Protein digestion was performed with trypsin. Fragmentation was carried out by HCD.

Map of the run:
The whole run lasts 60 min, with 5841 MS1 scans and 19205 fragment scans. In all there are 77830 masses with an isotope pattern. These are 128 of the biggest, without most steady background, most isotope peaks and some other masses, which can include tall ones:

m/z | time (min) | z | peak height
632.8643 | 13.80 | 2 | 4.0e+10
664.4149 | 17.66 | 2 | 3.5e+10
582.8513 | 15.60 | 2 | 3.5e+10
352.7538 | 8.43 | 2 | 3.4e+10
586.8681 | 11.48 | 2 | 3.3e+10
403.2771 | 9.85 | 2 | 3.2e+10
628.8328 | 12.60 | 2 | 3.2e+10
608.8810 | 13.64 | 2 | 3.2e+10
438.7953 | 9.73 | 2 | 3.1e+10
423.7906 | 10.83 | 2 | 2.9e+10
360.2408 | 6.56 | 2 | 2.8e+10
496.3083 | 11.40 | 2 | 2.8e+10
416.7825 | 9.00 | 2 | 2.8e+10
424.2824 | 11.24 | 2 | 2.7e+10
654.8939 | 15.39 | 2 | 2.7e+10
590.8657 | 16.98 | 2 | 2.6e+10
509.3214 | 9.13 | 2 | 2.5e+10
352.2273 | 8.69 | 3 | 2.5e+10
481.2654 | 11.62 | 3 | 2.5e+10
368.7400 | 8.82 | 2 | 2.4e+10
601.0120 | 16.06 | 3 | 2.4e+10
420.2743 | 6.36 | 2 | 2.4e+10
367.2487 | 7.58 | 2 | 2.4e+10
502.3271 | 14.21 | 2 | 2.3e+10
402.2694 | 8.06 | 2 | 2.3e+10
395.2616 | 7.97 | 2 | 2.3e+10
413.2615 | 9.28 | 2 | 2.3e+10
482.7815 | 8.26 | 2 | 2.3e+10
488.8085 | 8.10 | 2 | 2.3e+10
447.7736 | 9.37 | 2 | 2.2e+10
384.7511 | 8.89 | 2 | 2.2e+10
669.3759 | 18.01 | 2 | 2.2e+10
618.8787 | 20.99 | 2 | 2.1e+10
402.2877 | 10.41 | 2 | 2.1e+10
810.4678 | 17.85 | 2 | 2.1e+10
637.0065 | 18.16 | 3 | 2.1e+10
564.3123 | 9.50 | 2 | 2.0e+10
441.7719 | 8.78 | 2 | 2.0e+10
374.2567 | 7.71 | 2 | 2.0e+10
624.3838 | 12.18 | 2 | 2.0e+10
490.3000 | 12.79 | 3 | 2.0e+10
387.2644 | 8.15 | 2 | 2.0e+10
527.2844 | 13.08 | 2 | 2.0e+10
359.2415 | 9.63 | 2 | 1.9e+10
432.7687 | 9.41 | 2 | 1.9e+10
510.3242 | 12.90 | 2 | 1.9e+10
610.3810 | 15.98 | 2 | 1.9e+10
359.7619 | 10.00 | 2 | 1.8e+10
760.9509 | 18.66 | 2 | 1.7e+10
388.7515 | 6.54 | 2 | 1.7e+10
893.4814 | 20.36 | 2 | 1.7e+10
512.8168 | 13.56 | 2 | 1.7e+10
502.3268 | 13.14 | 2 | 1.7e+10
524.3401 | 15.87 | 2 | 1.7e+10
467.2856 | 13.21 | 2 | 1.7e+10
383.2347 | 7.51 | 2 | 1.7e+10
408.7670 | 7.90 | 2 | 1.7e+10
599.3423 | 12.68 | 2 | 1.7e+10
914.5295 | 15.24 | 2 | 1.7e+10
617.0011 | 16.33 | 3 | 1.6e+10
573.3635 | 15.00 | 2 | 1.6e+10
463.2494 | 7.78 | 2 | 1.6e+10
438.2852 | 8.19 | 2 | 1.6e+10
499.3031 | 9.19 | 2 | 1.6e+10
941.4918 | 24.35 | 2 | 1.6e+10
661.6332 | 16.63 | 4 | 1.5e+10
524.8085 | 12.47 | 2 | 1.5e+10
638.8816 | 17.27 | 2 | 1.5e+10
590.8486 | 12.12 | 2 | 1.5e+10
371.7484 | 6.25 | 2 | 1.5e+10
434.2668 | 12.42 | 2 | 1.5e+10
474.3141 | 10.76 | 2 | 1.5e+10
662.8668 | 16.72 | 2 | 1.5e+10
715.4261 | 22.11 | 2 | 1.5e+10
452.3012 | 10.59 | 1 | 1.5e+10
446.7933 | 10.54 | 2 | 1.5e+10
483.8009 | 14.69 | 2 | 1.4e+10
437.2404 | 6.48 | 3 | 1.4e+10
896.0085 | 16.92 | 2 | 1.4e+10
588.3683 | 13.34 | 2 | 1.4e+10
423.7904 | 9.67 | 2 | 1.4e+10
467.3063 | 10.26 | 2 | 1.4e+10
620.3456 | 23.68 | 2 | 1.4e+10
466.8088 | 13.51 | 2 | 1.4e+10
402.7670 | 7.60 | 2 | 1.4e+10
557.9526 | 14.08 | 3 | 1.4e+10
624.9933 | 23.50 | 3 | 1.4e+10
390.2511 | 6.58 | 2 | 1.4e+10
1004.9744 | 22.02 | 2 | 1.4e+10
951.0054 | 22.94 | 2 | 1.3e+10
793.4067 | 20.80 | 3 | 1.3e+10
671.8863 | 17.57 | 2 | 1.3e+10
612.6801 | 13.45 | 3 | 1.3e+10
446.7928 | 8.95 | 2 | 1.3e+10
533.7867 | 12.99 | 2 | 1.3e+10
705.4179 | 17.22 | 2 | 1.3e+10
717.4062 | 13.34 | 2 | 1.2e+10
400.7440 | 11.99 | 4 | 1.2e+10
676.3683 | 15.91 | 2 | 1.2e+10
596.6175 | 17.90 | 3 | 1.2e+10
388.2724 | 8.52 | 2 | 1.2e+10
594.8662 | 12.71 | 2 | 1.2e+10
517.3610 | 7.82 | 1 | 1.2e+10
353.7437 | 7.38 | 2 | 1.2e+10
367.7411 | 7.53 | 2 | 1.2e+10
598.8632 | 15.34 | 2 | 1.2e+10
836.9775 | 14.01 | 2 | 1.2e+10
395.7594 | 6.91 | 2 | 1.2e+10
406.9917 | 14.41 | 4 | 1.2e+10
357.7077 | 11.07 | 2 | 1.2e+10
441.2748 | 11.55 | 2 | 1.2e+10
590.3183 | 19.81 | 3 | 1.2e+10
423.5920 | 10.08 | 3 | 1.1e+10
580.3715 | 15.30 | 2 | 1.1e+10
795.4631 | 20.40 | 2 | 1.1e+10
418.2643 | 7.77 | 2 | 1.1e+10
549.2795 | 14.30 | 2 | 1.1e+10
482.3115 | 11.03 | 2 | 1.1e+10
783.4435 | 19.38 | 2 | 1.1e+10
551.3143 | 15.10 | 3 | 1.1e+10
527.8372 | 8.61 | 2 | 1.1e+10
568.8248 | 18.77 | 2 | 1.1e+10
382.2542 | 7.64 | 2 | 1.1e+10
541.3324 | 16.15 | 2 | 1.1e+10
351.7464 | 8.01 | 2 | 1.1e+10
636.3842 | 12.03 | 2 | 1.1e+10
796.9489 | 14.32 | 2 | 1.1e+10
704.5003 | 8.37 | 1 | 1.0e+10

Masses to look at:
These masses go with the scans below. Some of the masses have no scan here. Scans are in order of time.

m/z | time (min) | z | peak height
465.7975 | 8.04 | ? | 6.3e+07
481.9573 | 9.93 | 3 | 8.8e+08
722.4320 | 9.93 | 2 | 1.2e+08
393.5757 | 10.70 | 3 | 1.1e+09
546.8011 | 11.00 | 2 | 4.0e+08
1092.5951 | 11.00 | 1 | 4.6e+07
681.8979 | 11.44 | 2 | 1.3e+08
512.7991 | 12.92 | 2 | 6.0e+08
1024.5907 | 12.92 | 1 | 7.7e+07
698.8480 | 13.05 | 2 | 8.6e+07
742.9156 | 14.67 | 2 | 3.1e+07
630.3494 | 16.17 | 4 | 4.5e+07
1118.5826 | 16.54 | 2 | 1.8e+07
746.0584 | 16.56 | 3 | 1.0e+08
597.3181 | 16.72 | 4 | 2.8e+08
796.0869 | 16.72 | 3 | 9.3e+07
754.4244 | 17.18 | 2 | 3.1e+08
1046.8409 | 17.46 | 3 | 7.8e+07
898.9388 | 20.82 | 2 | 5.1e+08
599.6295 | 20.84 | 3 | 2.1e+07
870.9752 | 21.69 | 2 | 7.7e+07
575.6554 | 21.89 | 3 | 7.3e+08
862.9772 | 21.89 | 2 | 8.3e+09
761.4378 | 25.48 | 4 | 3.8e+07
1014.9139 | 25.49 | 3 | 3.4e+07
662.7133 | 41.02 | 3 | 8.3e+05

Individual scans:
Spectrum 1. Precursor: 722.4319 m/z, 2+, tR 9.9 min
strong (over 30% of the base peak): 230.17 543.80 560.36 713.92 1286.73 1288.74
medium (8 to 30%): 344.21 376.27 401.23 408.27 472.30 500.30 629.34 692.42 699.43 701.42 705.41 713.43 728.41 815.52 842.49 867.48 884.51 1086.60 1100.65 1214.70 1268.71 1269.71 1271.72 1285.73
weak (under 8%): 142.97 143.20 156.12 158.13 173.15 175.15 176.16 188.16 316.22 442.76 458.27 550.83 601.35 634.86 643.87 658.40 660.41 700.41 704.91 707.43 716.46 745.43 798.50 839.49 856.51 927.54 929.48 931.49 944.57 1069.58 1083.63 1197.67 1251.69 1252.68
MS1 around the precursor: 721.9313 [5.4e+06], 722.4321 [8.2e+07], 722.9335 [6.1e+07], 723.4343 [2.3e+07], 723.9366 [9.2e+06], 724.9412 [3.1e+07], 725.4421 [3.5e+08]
Top hit: (tmt)-NGVEVRPSK(tmt)
Confidence in the match: 0.99
Peak labels:
376.27  y1+
560.36  y3+
716.46  y4+
815.52  y5+
408.27  y5++
944.57  y6+
1100.65  y8+
550.83  y8++
344.21  b1+
401.23  b2+
500.30  b3+
629.34  b4+
728.41  b5+
884.51  b6+
442.76  b6++
699.43  y4-NH3+
798.50  y5-NH3+
927.54  y6-NH3+
1083.63  y8-NH3+
867.48  b6-NH3+
316.22  a1+
472.30  a3+
601.35  a4+
700.41  a5+
856.51  a6+
713.43  parent-H2O++
713.92  parent-NH3++
230.17  intact tag

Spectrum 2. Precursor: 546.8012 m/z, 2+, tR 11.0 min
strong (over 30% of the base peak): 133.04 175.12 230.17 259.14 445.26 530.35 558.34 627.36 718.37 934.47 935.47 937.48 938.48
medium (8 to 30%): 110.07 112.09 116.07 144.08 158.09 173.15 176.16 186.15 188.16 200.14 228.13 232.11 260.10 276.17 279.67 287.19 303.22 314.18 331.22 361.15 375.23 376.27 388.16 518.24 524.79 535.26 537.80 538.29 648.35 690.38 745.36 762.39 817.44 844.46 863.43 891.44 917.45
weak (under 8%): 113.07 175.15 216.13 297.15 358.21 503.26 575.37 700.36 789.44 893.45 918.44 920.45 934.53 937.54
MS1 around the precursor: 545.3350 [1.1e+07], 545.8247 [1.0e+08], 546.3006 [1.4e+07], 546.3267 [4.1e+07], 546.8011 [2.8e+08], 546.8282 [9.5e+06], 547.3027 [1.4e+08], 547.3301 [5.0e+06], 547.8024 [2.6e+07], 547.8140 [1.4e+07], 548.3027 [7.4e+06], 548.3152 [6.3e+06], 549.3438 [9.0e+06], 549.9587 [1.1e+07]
Top hit: (tmt)-TNIC(cam)VTR
Confidence in the match: 0.99
Peak labels:
175.12  y1+
276.17  y2+
375.23  y3+
535.26  y4+
648.35  y5+
762.39  y6+
331.22  b1+
445.26  b2+
558.34  b3+
718.37  b4+
817.44  b5+
158.09  y1-NH3+
259.14  y2-NH3+
358.21  y3-NH3+
518.24  y4-NH3+
745.36  y6-NH3+
700.36  b4-H2O+
303.22  a1+
530.35  a3+
690.38  a4+
789.44  a5+
537.80  parent-H2O++
538.29  parent-NH3++
200.14  internal-NI-CO
228.13  internal-NI
232.11  internal-C(cam)V-CO
260.10  internal-C(cam)V
361.15  internal-C(cam)VT
388.16  internal-NIC(cam)
112.09  imm(R-NH3)
133.04  imm(C(cam))
230.17  intact tag

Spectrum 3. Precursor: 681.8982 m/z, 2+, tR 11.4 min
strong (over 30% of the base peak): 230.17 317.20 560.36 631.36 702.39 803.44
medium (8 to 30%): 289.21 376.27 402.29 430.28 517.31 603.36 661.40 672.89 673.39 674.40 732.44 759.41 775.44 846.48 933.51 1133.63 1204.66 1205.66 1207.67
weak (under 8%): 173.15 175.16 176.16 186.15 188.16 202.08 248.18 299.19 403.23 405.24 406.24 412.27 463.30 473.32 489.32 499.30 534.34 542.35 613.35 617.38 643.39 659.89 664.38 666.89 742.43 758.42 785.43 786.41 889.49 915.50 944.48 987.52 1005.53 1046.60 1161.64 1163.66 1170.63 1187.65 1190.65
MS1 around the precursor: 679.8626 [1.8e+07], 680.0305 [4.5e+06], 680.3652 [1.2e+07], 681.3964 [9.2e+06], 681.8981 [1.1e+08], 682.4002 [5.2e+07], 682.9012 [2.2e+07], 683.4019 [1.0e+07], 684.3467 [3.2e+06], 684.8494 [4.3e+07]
Top hit: (tmt)-SISNATPSK(tmt)
Confidence in the match: 0.99
Peak labels:
376.27  y1+
463.30  y2+
560.36  y3+
661.40  y4+
732.44  y5+
846.48  y6+
933.51  y7+
1046.60  y8+
317.20  b1+
430.28  b2+
517.31  b3+
631.36  b4+
702.39  b5+
803.44  b6+
987.52  b8+
542.35  y3-H2O+
643.39  y4-H2O+
915.50  y7-H2O+
412.27  b2-H2O+
499.30  b3-H2O+
613.35  b4-H2O+
785.43  b6-H2O+
786.41  b6-NH3+
289.21  a1+
402.29  a2+
489.32  a3+
603.36  a4+
674.40  a5+
775.44  a6+
672.89  parent-H2O++
673.39  parent-NH3++
202.08  internal-SN
230.17  intact tag

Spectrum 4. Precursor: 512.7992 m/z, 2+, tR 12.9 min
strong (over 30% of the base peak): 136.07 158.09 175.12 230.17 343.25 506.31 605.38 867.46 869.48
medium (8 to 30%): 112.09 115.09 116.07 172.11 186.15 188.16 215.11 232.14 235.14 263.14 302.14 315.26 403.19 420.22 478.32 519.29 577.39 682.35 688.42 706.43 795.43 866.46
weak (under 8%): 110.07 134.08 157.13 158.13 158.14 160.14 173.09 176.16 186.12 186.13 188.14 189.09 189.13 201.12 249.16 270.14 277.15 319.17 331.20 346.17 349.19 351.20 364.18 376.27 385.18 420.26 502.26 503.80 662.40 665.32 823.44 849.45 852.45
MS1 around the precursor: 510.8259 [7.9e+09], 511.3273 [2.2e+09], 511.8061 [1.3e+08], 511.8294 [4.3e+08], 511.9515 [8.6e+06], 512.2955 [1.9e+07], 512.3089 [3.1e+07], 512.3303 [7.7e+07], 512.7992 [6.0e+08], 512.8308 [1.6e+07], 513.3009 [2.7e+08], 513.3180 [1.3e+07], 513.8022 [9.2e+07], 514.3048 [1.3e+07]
Top hit: (tmt)-LYVTSGR
Confidence in the match: 0.99
Peak labels:
175.12  y1+
232.14  y2+
319.17  y3+
420.22  y4+
519.29  y5+
682.35  y6+
343.25  b1+
506.31  b2+
605.38  b3+
706.43  b4+
158.09  y1-NH3+
215.11  y2-NH3+
302.14  y3-NH3+
403.19  y4-NH3+
502.26  y5-NH3+
665.32  y6-NH3+
688.42  b4-H2O+
315.26  a1+
478.32  a2+
577.39  a3+
503.80  parent-H2O++
189.09  internal-TS
201.12  internal-VT
235.14  internal-YV-CO
263.14  internal-YV
346.17  internal-YVT-H2O
364.18  internal-YVT
112.09  imm(R-NH3)
136.07  imm(Y)
230.17  intact tag

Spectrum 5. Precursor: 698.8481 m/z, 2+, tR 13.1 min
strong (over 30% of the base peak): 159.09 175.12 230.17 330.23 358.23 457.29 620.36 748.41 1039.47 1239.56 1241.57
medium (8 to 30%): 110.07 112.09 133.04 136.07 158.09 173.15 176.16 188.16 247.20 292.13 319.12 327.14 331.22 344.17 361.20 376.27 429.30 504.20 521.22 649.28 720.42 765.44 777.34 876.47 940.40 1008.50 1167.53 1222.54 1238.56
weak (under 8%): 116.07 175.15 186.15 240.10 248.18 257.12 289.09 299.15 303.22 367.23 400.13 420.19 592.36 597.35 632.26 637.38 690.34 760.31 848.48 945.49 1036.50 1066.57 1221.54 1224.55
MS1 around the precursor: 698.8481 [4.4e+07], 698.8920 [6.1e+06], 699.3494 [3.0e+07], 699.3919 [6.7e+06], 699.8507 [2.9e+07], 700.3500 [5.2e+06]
Top hit: (tmt)-QVYQQC(cam)WR
Confidence in the match: 0.99
Peak labels:
175.12  y1+
361.20  y2+
521.22  y3+
649.28  y4+
777.34  y5+
940.40  y6+
1039.47  y7+
358.23  b1+
457.29  b2+
620.36  b3+
748.41  b4+
876.47  b5+
1036.50  b6+
158.09  y1-NH3+
344.17  y2-NH3+
504.20  y3-NH3+
632.26  y4-NH3+
760.31  y5-NH3+
330.23  a1+
429.30  a2+
592.36  a3+
720.42  a4+
848.48  a5+
1008.50  a6+
690.34  parent-NH3++
257.12  internal-QQ
289.09  internal-QC(cam)
292.13  internal-YQ
420.19  internal-YQQ
112.09  imm(R-NH3)
133.04  imm(C(cam))
136.07  imm(Y)
159.09  imm(W)
230.17  intact tag

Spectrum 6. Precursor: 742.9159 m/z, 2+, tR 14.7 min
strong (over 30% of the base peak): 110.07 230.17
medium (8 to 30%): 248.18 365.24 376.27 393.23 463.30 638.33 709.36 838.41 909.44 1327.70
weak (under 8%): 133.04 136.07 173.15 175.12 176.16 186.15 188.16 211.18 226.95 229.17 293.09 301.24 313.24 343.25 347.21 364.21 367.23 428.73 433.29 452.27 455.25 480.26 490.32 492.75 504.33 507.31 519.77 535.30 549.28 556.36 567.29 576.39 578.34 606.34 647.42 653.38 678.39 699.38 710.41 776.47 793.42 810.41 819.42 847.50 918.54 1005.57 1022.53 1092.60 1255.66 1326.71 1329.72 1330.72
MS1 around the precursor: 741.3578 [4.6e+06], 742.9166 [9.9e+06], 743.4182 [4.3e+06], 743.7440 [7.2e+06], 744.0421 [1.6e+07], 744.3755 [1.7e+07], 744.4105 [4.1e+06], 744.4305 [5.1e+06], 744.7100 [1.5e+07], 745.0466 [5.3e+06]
Top hit: (tmt)-YSSAAEAISK(tmt)
Confidence in the match: 0.99
Peak labels:
376.27  y1+
463.30  y2+
576.39  y3+
647.42  y4+
776.47  y5+
847.50  y6+
918.54  y7+
1005.57  y8+
1092.60  y9+
393.23  b1+
480.26  b2+
567.29  b3+
638.33  b4+
709.36  b5+
838.41  b6+
909.44  b7+
1022.53  b8+
549.28  b3-H2O+
365.24  a1+
452.27  a2+
810.41  a6+
136.07  imm(Y)
230.17  intact tag

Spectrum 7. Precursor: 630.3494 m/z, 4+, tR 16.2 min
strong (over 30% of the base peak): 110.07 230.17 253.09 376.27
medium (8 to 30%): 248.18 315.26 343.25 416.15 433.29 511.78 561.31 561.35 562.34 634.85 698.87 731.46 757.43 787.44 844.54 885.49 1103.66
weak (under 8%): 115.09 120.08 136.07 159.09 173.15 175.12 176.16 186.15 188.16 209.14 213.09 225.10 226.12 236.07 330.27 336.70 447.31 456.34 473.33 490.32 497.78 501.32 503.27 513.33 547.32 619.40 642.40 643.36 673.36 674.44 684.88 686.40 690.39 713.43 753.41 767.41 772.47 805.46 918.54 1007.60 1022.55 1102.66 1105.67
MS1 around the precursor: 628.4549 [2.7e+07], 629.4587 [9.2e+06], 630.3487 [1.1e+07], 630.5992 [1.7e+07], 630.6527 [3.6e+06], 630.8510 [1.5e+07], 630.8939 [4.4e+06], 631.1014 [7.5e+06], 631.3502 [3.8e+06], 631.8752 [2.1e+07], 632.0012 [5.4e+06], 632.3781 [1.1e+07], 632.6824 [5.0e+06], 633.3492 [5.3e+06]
Top hit: (tmt)-ATVQGAQHVFQHVVPQEGK(tmt)
Confidence in the match: 0.99
Peak labels:
376.27  y1+
433.29  y2+
562.34  y3+
690.39  y4+
787.44  y5+
673.36  y16+++
501.32  b3+
686.40  b5+
757.43  b6+
885.49  b7+
1022.55  b8+
511.78  b8++
561.31  b9++
634.85  b10++
698.87  b11++
767.41  b12++
336.70  y4-H2O++
503.27  b8-NH3++
473.33  a3+
226.12  internal-PQ
110.07  imm(H)
120.08  imm(F)
230.17  intact tag

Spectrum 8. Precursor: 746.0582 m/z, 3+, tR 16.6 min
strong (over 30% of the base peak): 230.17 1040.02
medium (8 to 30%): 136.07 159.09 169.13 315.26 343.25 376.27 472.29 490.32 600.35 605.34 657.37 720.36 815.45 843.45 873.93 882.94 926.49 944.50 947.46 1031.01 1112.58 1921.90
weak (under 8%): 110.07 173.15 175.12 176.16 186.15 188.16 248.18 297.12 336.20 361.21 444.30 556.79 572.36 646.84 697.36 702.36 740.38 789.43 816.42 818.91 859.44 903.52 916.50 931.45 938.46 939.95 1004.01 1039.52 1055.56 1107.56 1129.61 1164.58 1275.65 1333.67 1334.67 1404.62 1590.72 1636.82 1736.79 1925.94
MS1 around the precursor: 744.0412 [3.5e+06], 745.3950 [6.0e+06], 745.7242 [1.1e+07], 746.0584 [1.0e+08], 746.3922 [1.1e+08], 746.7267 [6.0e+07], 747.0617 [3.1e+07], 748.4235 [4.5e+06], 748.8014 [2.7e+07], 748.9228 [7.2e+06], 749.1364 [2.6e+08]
Top hit: (tmt)-IEQGWTYGPVRDDNK(tmt)
Confidence in the match: 0.99
Peak labels:
376.27  y1+
490.32  y2+
605.34  y3+
720.36  y4+
1129.61  y8+
646.84  y9++
697.36  y10++
1636.82  y12+
818.91  y12++
882.94  y13++
947.46  y14++
343.25  b1+
472.29  b2+
600.35  b3+
657.37  b4+
843.45  b5+
944.50  b6+
1107.56  b7+
1164.58  b8+
816.42  b12++
873.93  b13++
702.36  y4-H2O+
859.44  y5-NH3+
1055.56  y7-NH3+
1112.58  y8-NH3+
556.79  y8-NH3++
1275.65  y9-NH3+
938.46  y14-H2O++
926.49  b6-H2O+
315.26  a1+
444.30  a2+
572.36  a3+
815.45  a5+
916.50  a6+
740.38  parent-NH3+++
136.07  imm(Y)
159.09  imm(W)
230.17  intact tag

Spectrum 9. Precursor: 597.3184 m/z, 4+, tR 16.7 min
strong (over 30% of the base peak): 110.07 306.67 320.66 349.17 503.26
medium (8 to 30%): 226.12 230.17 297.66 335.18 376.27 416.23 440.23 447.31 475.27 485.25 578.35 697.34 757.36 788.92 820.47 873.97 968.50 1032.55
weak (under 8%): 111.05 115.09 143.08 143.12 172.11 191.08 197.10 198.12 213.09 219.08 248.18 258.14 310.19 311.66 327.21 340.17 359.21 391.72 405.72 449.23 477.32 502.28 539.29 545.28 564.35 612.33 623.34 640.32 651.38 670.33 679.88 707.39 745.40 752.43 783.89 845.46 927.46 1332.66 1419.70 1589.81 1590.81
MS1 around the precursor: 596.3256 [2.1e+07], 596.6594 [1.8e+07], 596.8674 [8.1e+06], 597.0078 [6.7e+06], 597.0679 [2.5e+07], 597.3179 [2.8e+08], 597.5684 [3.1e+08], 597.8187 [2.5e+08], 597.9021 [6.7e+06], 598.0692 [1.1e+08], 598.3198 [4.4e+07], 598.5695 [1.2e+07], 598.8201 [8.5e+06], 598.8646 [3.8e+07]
Top hit: (tmt)-EGSHGLSMLGRPDIEMAK(tmt)
Confidence in the match: 0.99
Peak labels:
376.27  y1+
447.31  y2+
578.35  y3+
707.39  y4+
820.47  y5+
1032.55  y7+
623.34  y9++
679.88  y10++
745.40  y11++
788.92  y12++
845.46  y13++
873.97  y14++
359.21  b1+
416.23  b2+
503.26  b3+
640.32  b4+
320.66  b4++
697.34  b5+
349.17  b5++
405.72  b6++
449.23  b7++
783.89  b13++
485.25  b3-H2O+
311.66  b4-H2O++
340.17  b5-H2O++
440.23  b7-H2O++
475.27  a3+
612.33  a4+
191.08  internal-SM-CO
213.09  internal-PD
219.08  internal-SM
258.14  internal-GLS
327.21  internal-LGR
110.07  imm(H)
230.17  intact tag

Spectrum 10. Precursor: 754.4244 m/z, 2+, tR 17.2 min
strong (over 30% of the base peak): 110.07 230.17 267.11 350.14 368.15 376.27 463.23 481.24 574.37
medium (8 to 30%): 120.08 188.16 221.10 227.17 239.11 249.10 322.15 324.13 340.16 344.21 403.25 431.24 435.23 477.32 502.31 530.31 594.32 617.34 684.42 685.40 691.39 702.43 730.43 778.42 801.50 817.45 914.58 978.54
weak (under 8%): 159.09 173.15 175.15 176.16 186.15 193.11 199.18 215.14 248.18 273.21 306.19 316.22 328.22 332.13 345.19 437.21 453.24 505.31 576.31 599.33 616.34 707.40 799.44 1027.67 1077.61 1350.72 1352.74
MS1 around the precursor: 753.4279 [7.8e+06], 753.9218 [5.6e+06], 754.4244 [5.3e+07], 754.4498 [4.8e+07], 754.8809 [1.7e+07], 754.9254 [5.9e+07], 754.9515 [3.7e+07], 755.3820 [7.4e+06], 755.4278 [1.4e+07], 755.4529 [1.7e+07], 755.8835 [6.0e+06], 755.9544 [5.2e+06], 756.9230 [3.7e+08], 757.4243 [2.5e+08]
Top hit: (tmt)-NSVSLSWEK(tmt)
Confidence in the match: 0.99
Peak labels:
376.27  y1+
505.31  y2+
691.39  y3+
778.42  y4+
978.54  y6+
1077.61  y7+
344.21  b1+
431.24  b2+
530.31  b3+
617.34  b4+
730.43  b5+
817.45  b6+
599.33  b4-H2O+
799.44  b6-H2O+
316.22  a1+
403.25  a2+
502.31  a3+
702.43  a5+
159.09  imm(W)
230.17  intact tag

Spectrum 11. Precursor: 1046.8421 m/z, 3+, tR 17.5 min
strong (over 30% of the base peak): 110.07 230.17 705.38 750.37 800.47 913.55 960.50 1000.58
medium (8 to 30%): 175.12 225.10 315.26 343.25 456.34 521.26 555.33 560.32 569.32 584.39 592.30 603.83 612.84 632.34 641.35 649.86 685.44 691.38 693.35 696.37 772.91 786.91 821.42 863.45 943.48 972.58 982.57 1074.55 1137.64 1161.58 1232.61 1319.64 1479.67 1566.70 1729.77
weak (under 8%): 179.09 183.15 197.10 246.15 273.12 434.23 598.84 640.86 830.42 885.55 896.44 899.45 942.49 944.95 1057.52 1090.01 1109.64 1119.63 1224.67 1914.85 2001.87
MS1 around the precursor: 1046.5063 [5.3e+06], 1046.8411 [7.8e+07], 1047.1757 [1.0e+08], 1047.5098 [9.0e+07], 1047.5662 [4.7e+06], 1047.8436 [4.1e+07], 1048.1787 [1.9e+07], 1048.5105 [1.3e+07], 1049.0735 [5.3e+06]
Top hit: (tmt)-ILQTDLSHSGQYSC(cam)SASNPLGTASSTAR
Confidence in the match: 0.99
Peak labels:
175.12  y1+
246.15  y2+
434.23  y4+
521.26  y5+
592.30  y6+
693.35  y7+
750.37  y8+
863.45  y9+
960.50  y10+
1074.55  y11+
1161.58  y12+
1232.61  y13+
1319.64  y14+
1479.67  y15+
1566.70  y16+
1729.77  y17+
1914.85  y19+
2001.87  y20+
343.25  b1+
456.34  b2+
584.39  b3+
685.44  b4+
800.47  b5+
913.55  b6+
1000.58  b7+
1137.64  b8+
569.32  b8++
1224.67  b9+
612.84  b9++
641.35  b10++
705.38  b11++
786.91  b12++
830.42  b13++
1090.01  b18++
942.49  y10-H2O+
943.48  y10-NH3+
1057.52  y11-NH3+
982.57  b7-H2O+
1119.63  b8-H2O+
560.32  b8-H2O++
603.83  b9-H2O++
632.34  b10-H2O++
696.37  b11-H2O++
821.42  b13-H2O++
944.95  b15-H2O++
315.26  a1+
885.55  a6+
972.58  a7+
1109.64  a8+
197.10  internal-SH-CO
225.10  internal-SH
273.12  internal-SGQ
110.07  imm(H)
230.17  intact tag

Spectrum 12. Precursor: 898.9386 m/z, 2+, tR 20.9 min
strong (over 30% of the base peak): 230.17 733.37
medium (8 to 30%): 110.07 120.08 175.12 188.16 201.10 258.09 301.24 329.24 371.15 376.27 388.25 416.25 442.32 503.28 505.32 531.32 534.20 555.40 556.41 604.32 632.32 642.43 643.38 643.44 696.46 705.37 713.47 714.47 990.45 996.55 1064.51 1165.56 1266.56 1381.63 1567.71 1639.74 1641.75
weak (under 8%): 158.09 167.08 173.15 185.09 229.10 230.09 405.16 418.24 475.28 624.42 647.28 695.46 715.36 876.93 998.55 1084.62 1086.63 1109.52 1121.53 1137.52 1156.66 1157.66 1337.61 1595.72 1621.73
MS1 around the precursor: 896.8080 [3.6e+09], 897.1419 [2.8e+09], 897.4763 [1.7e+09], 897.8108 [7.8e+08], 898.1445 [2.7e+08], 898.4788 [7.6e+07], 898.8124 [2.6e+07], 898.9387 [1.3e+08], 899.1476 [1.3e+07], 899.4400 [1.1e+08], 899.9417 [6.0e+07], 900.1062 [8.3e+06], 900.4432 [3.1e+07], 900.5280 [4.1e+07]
Top hit: (tmt)-WSETPC(cam)FEIATAR
Confidence in the match: 0.99
Peak labels:
175.12  y1+
418.24  y4+
531.32  y5+
1064.51  y9+
1165.56  y10+
1381.63  y12+
416.25  b1+
503.28  b2+
632.32  b3+
733.37  b4+
990.45  b6+
1137.52  b7+
1266.56  b8+
158.09  y1-NH3+
715.36  b4-H2O+
388.25  a1+
475.28  a2+
604.32  a3+
705.37  a4+
1109.52  a7+
405.16  internal-PC(cam)F
534.20  internal-PC(cam)FE
647.28  internal-PC(cam)FEI
120.08  imm(F)
230.17  intact tag

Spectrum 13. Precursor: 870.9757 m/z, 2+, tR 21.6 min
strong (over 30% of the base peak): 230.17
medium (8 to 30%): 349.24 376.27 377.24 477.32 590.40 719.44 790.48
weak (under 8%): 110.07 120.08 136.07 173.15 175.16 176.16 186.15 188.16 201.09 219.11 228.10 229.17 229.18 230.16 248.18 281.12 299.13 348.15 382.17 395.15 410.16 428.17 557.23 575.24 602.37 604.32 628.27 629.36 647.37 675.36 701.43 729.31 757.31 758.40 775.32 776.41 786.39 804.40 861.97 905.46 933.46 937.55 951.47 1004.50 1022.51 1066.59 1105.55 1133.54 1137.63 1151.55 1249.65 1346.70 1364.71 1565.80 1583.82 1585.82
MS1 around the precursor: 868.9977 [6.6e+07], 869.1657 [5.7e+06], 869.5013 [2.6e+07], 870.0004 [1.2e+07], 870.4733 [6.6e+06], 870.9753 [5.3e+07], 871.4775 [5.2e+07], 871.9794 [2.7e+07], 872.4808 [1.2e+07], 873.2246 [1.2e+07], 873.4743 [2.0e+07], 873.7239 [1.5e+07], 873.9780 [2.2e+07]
Top hit: (tmt)-FP(ox)NAEFAEITK(tmt)
Confidence in the match: 0.70
Peak labels:
376.27  y1+
477.32  y2+
590.40  y3+
719.44  y4+
790.48  y5+
937.55  y6+
1066.59  y7+
1137.63  y8+
1364.71  y10+
377.24  b1+
604.32  b3+
675.36  b4+
804.40  b5+
951.47  b6+
1022.51  b7+
1151.55  b8+
701.43  y4-H2O+
1346.70  y10-H2O+
786.39  b5-H2O+
933.46  b6-H2O+
1004.50  b7-H2O+
1133.54  b8-H2O+
349.24  a1+
647.37  a4+
776.41  a5+
861.97  parent-H2O++
201.09  internal-AE
219.11  internal-FA
228.10  internal-P(ox)N
299.13  internal-P(ox)NA
348.15  internal-AEF
428.17  internal-P(ox)NAE
575.24  internal-P(ox)NAEF
120.08  imm(F)
230.17  intact tag

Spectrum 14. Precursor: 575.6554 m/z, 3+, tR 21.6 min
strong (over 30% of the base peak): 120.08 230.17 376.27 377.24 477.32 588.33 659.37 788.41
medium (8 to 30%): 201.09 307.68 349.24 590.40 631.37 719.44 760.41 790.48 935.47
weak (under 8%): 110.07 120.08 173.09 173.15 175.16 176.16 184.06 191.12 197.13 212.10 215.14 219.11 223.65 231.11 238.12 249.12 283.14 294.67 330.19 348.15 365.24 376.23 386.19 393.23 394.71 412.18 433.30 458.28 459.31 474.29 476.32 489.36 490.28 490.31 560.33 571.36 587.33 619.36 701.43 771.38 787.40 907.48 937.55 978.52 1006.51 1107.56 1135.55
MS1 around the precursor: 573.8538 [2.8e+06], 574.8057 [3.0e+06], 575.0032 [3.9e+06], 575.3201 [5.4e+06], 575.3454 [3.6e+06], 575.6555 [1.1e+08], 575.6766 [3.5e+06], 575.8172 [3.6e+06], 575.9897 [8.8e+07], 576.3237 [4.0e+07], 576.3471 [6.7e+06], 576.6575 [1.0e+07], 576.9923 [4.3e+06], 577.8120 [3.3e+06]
Top hit: (tmt)-FPNAEFAEITK(tmt)
Confidence in the match: 0.99
Peak labels:
376.27  y1+
477.32  y2+
590.40  y3+
719.44  y4+
790.48  y5+
937.55  y6+
377.24  b1+
474.29  b2+
588.33  b3+
659.37  b4+
788.41  b5+
935.47  b6+
1006.51  b7+
1135.55  b8+
459.31  y2-H2O+
701.43  y4-H2O+
771.38  b5-NH3+
349.24  a1+
560.33  a3+
631.37  a4+
760.41  a5+
907.48  a6+
978.52  a7+
1107.56  a8+
173.09  internal-AE-CO
191.12  internal-FA-CO
197.13  internal-IT-H2O
201.09  internal-AE
212.10  internal-PN
215.14  internal-IT
219.11  internal-FA
283.14  internal-PNA
348.15  internal-AEF
412.18  internal-PNAE
120.08  imm(F)
230.17  intact tag

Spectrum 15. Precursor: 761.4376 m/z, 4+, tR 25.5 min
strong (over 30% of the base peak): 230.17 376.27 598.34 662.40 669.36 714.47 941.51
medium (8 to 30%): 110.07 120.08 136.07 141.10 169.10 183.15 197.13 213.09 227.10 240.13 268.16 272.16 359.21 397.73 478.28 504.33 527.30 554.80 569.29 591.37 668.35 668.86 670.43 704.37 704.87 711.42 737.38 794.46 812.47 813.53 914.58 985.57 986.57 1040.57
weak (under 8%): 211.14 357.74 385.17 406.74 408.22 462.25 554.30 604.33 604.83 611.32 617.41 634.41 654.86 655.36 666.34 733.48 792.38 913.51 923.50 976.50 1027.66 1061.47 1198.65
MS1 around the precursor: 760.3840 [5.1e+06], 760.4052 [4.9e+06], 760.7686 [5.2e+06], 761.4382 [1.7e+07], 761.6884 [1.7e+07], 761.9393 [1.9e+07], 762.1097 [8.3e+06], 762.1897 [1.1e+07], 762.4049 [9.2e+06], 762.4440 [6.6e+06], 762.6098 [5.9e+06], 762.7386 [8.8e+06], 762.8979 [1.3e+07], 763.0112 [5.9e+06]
Top hit: (tmt)-EPAALTEVPAAPAPESALAITVPIQK(tmt)
Confidence in the match: 0.99
Peak labels:
376.27  y1+
504.33  y2+
617.41  y3+
714.47  y4+
357.74  y4++
813.53  y5+
914.58  y6+
1027.66  y7+
359.21  b1+
527.30  b3+
598.34  b4+
711.42  b5+
812.47  b6+
941.51  b7+
1040.57  b8+
794.46  b6-H2O+
923.50  b7-H2O+
913.51  a7+
141.10  internal-PA-CO
169.10  internal-PA
183.15  internal-PI-CO
197.13  internal-VP
211.14  internal-PI
227.10  internal-PE
240.13  internal-PAA
268.16  internal-VPA
272.16  internal-SAL
385.17  internal-APES
408.22  internal-PAAPA
569.29  internal-PESALA
230.17  intact tag

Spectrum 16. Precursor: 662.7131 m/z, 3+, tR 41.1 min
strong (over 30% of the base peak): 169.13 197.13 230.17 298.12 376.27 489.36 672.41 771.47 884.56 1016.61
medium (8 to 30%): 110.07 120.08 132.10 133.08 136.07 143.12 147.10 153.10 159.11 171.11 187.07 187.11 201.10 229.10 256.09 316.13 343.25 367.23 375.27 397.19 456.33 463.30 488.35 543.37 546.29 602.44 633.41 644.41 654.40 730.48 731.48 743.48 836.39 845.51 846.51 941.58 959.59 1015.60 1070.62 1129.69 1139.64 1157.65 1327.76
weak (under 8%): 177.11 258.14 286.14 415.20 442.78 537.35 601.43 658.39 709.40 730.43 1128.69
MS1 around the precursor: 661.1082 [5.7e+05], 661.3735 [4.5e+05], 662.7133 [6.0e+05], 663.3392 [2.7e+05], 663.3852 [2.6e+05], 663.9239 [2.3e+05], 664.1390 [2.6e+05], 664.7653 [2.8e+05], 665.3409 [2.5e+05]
Top hit: (tmt)-LISEVIGESLGIPMSVL
Confidence in the match: 0.99
Peak labels:
132.10  y1+
546.29  y5+
343.25  b1+
456.33  b2+
543.37  b3+
672.41  b4+
771.47  b5+
884.56  b6+
941.58  b7+
1070.62  b8+
1157.65  b9+
1327.76  b11+
654.40  b4-H2O+
1139.64  b9-H2O+
644.41  a4+
743.48  a5+
258.14  internal-SLG
298.12  internal-PMS-H2O
316.13  internal-PMS
415.20  internal-PMSV
230.17  intact tag

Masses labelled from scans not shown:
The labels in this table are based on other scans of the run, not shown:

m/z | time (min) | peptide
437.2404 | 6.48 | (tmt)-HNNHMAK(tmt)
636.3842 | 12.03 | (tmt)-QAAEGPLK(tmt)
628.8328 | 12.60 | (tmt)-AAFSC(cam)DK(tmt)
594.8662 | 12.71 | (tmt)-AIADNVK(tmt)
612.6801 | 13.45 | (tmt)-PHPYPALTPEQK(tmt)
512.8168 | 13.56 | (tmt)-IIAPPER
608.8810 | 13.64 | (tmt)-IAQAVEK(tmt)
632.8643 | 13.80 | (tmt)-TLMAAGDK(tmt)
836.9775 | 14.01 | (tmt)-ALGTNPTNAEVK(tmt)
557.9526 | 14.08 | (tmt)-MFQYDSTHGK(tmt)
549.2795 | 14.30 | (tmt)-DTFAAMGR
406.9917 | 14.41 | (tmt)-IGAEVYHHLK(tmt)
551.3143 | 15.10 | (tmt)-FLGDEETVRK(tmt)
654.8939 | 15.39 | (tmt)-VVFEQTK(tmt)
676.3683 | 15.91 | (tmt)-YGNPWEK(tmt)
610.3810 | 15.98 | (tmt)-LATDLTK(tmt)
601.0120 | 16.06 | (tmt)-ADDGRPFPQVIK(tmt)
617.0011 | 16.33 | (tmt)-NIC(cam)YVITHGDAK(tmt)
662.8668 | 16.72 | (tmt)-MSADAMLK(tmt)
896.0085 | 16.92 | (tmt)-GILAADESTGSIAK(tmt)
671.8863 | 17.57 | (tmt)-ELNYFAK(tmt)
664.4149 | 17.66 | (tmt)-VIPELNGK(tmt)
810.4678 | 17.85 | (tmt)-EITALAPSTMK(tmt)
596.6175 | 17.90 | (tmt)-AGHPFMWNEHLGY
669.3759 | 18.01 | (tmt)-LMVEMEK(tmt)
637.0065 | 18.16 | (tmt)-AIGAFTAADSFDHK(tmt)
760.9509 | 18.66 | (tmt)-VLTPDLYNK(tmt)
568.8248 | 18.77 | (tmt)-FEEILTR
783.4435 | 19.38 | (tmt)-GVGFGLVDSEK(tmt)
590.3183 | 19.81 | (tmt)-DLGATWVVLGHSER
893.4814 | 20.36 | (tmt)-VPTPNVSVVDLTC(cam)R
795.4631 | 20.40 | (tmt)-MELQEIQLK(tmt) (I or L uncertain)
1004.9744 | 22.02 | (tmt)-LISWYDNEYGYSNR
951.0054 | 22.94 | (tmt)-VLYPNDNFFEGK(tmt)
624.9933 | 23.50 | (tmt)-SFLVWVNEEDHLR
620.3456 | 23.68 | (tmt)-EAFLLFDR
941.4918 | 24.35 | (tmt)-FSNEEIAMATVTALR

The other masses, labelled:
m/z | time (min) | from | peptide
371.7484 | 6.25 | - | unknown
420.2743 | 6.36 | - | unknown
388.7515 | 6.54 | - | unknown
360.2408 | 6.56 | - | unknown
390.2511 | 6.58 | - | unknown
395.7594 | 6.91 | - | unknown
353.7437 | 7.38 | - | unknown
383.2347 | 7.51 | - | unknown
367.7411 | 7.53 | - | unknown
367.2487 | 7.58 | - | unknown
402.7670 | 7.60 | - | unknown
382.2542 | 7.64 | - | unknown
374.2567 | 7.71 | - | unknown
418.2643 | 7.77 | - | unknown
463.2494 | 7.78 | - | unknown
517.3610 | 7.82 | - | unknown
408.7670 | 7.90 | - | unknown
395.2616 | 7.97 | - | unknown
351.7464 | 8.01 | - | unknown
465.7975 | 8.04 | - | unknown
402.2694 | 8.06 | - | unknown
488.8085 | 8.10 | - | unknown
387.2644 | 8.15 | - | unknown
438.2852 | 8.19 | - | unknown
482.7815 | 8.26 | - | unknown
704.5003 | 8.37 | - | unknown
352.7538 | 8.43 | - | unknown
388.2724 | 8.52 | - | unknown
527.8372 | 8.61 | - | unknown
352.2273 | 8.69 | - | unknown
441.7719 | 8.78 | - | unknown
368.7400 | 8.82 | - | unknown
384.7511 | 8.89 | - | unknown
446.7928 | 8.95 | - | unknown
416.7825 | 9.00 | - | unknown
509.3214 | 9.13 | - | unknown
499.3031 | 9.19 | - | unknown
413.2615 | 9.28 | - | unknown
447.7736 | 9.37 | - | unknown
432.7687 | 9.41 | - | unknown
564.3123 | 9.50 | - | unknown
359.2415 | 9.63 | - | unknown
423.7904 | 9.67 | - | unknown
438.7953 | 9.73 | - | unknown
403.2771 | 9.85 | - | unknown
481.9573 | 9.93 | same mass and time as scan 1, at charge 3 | (tmt)-NGVEVRPSK(tmt)
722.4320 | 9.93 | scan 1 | (tmt)-NGVEVRPSK(tmt)
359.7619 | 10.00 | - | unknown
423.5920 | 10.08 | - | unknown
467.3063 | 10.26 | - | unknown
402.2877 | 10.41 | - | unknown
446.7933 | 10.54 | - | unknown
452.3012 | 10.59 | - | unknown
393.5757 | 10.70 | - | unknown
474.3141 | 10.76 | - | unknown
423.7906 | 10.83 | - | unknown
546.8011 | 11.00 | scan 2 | (tmt)-TNIC(cam)VTR
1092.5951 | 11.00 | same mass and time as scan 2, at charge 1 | (tmt)-TNIC(cam)VTR
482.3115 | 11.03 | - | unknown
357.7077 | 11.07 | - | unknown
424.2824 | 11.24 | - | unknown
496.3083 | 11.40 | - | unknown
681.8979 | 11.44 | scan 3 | (tmt)-SISNATPSK(tmt)
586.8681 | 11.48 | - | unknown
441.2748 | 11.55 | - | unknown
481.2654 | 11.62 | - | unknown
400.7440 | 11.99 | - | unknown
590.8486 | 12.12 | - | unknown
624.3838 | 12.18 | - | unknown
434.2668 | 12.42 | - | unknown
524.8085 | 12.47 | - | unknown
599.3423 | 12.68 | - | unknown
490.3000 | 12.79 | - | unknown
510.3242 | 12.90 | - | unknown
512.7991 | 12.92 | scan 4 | (tmt)-LYVTSGR
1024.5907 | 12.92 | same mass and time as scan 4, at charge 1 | (tmt)-LYVTSGR
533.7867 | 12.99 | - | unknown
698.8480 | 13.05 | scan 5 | (tmt)-QVYQQC(cam)WR
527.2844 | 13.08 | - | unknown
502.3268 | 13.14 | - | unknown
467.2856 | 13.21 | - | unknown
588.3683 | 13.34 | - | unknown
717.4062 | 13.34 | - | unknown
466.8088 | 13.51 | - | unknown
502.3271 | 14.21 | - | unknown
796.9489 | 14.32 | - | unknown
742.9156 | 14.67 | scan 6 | (tmt)-YSSAAEAISK(tmt)
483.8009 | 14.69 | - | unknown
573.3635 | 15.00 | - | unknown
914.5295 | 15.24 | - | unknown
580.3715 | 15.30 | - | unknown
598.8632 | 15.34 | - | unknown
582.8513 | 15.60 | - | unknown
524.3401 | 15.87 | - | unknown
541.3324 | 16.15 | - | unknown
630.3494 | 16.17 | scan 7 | (tmt)-ATVQGAQHVFQHVVPQEGK(tmt)
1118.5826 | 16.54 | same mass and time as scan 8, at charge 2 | (tmt)-IEQGWTYGPVRDDNK(tmt)
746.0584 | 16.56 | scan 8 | (tmt)-IEQGWTYGPVRDDNK(tmt)
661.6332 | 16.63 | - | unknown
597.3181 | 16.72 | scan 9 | (tmt)-EGSHGLSMLGRPDIEMAK(tmt)
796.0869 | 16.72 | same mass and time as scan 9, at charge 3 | (tmt)-EGSHGLSMLGRPDIEMAK(tmt)
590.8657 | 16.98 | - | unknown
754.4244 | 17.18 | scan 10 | (tmt)-NSVSLSWEK(tmt)
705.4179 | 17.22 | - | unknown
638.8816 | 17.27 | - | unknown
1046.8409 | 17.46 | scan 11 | (tmt)-ILQTDLSHSGQYSC(cam)SASNPLGTASSTAR
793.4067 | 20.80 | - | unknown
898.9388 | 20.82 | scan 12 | (tmt)-WSETPC(cam)FEIATAR
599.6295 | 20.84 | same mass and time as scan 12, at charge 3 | (tmt)-WSETPC(cam)FEIATAR
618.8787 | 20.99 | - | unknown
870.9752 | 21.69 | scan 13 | (tmt)-FP(ox)NAEFAEITK(tmt) (uncertain)
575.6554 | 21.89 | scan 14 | (tmt)-FPNAEFAEITK(tmt)
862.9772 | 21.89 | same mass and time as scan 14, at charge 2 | (tmt)-FPNAEFAEITK(tmt)
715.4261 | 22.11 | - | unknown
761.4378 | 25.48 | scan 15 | (tmt)-EPAALTEVPAAPAPESALAITVPIQK(tmt)
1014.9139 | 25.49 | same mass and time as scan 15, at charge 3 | (tmt)-EPAALTEVPAAPAPESALAITVPIQK(tmt)
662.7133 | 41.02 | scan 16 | (tmt)-LISEVIGESLGIPMSVL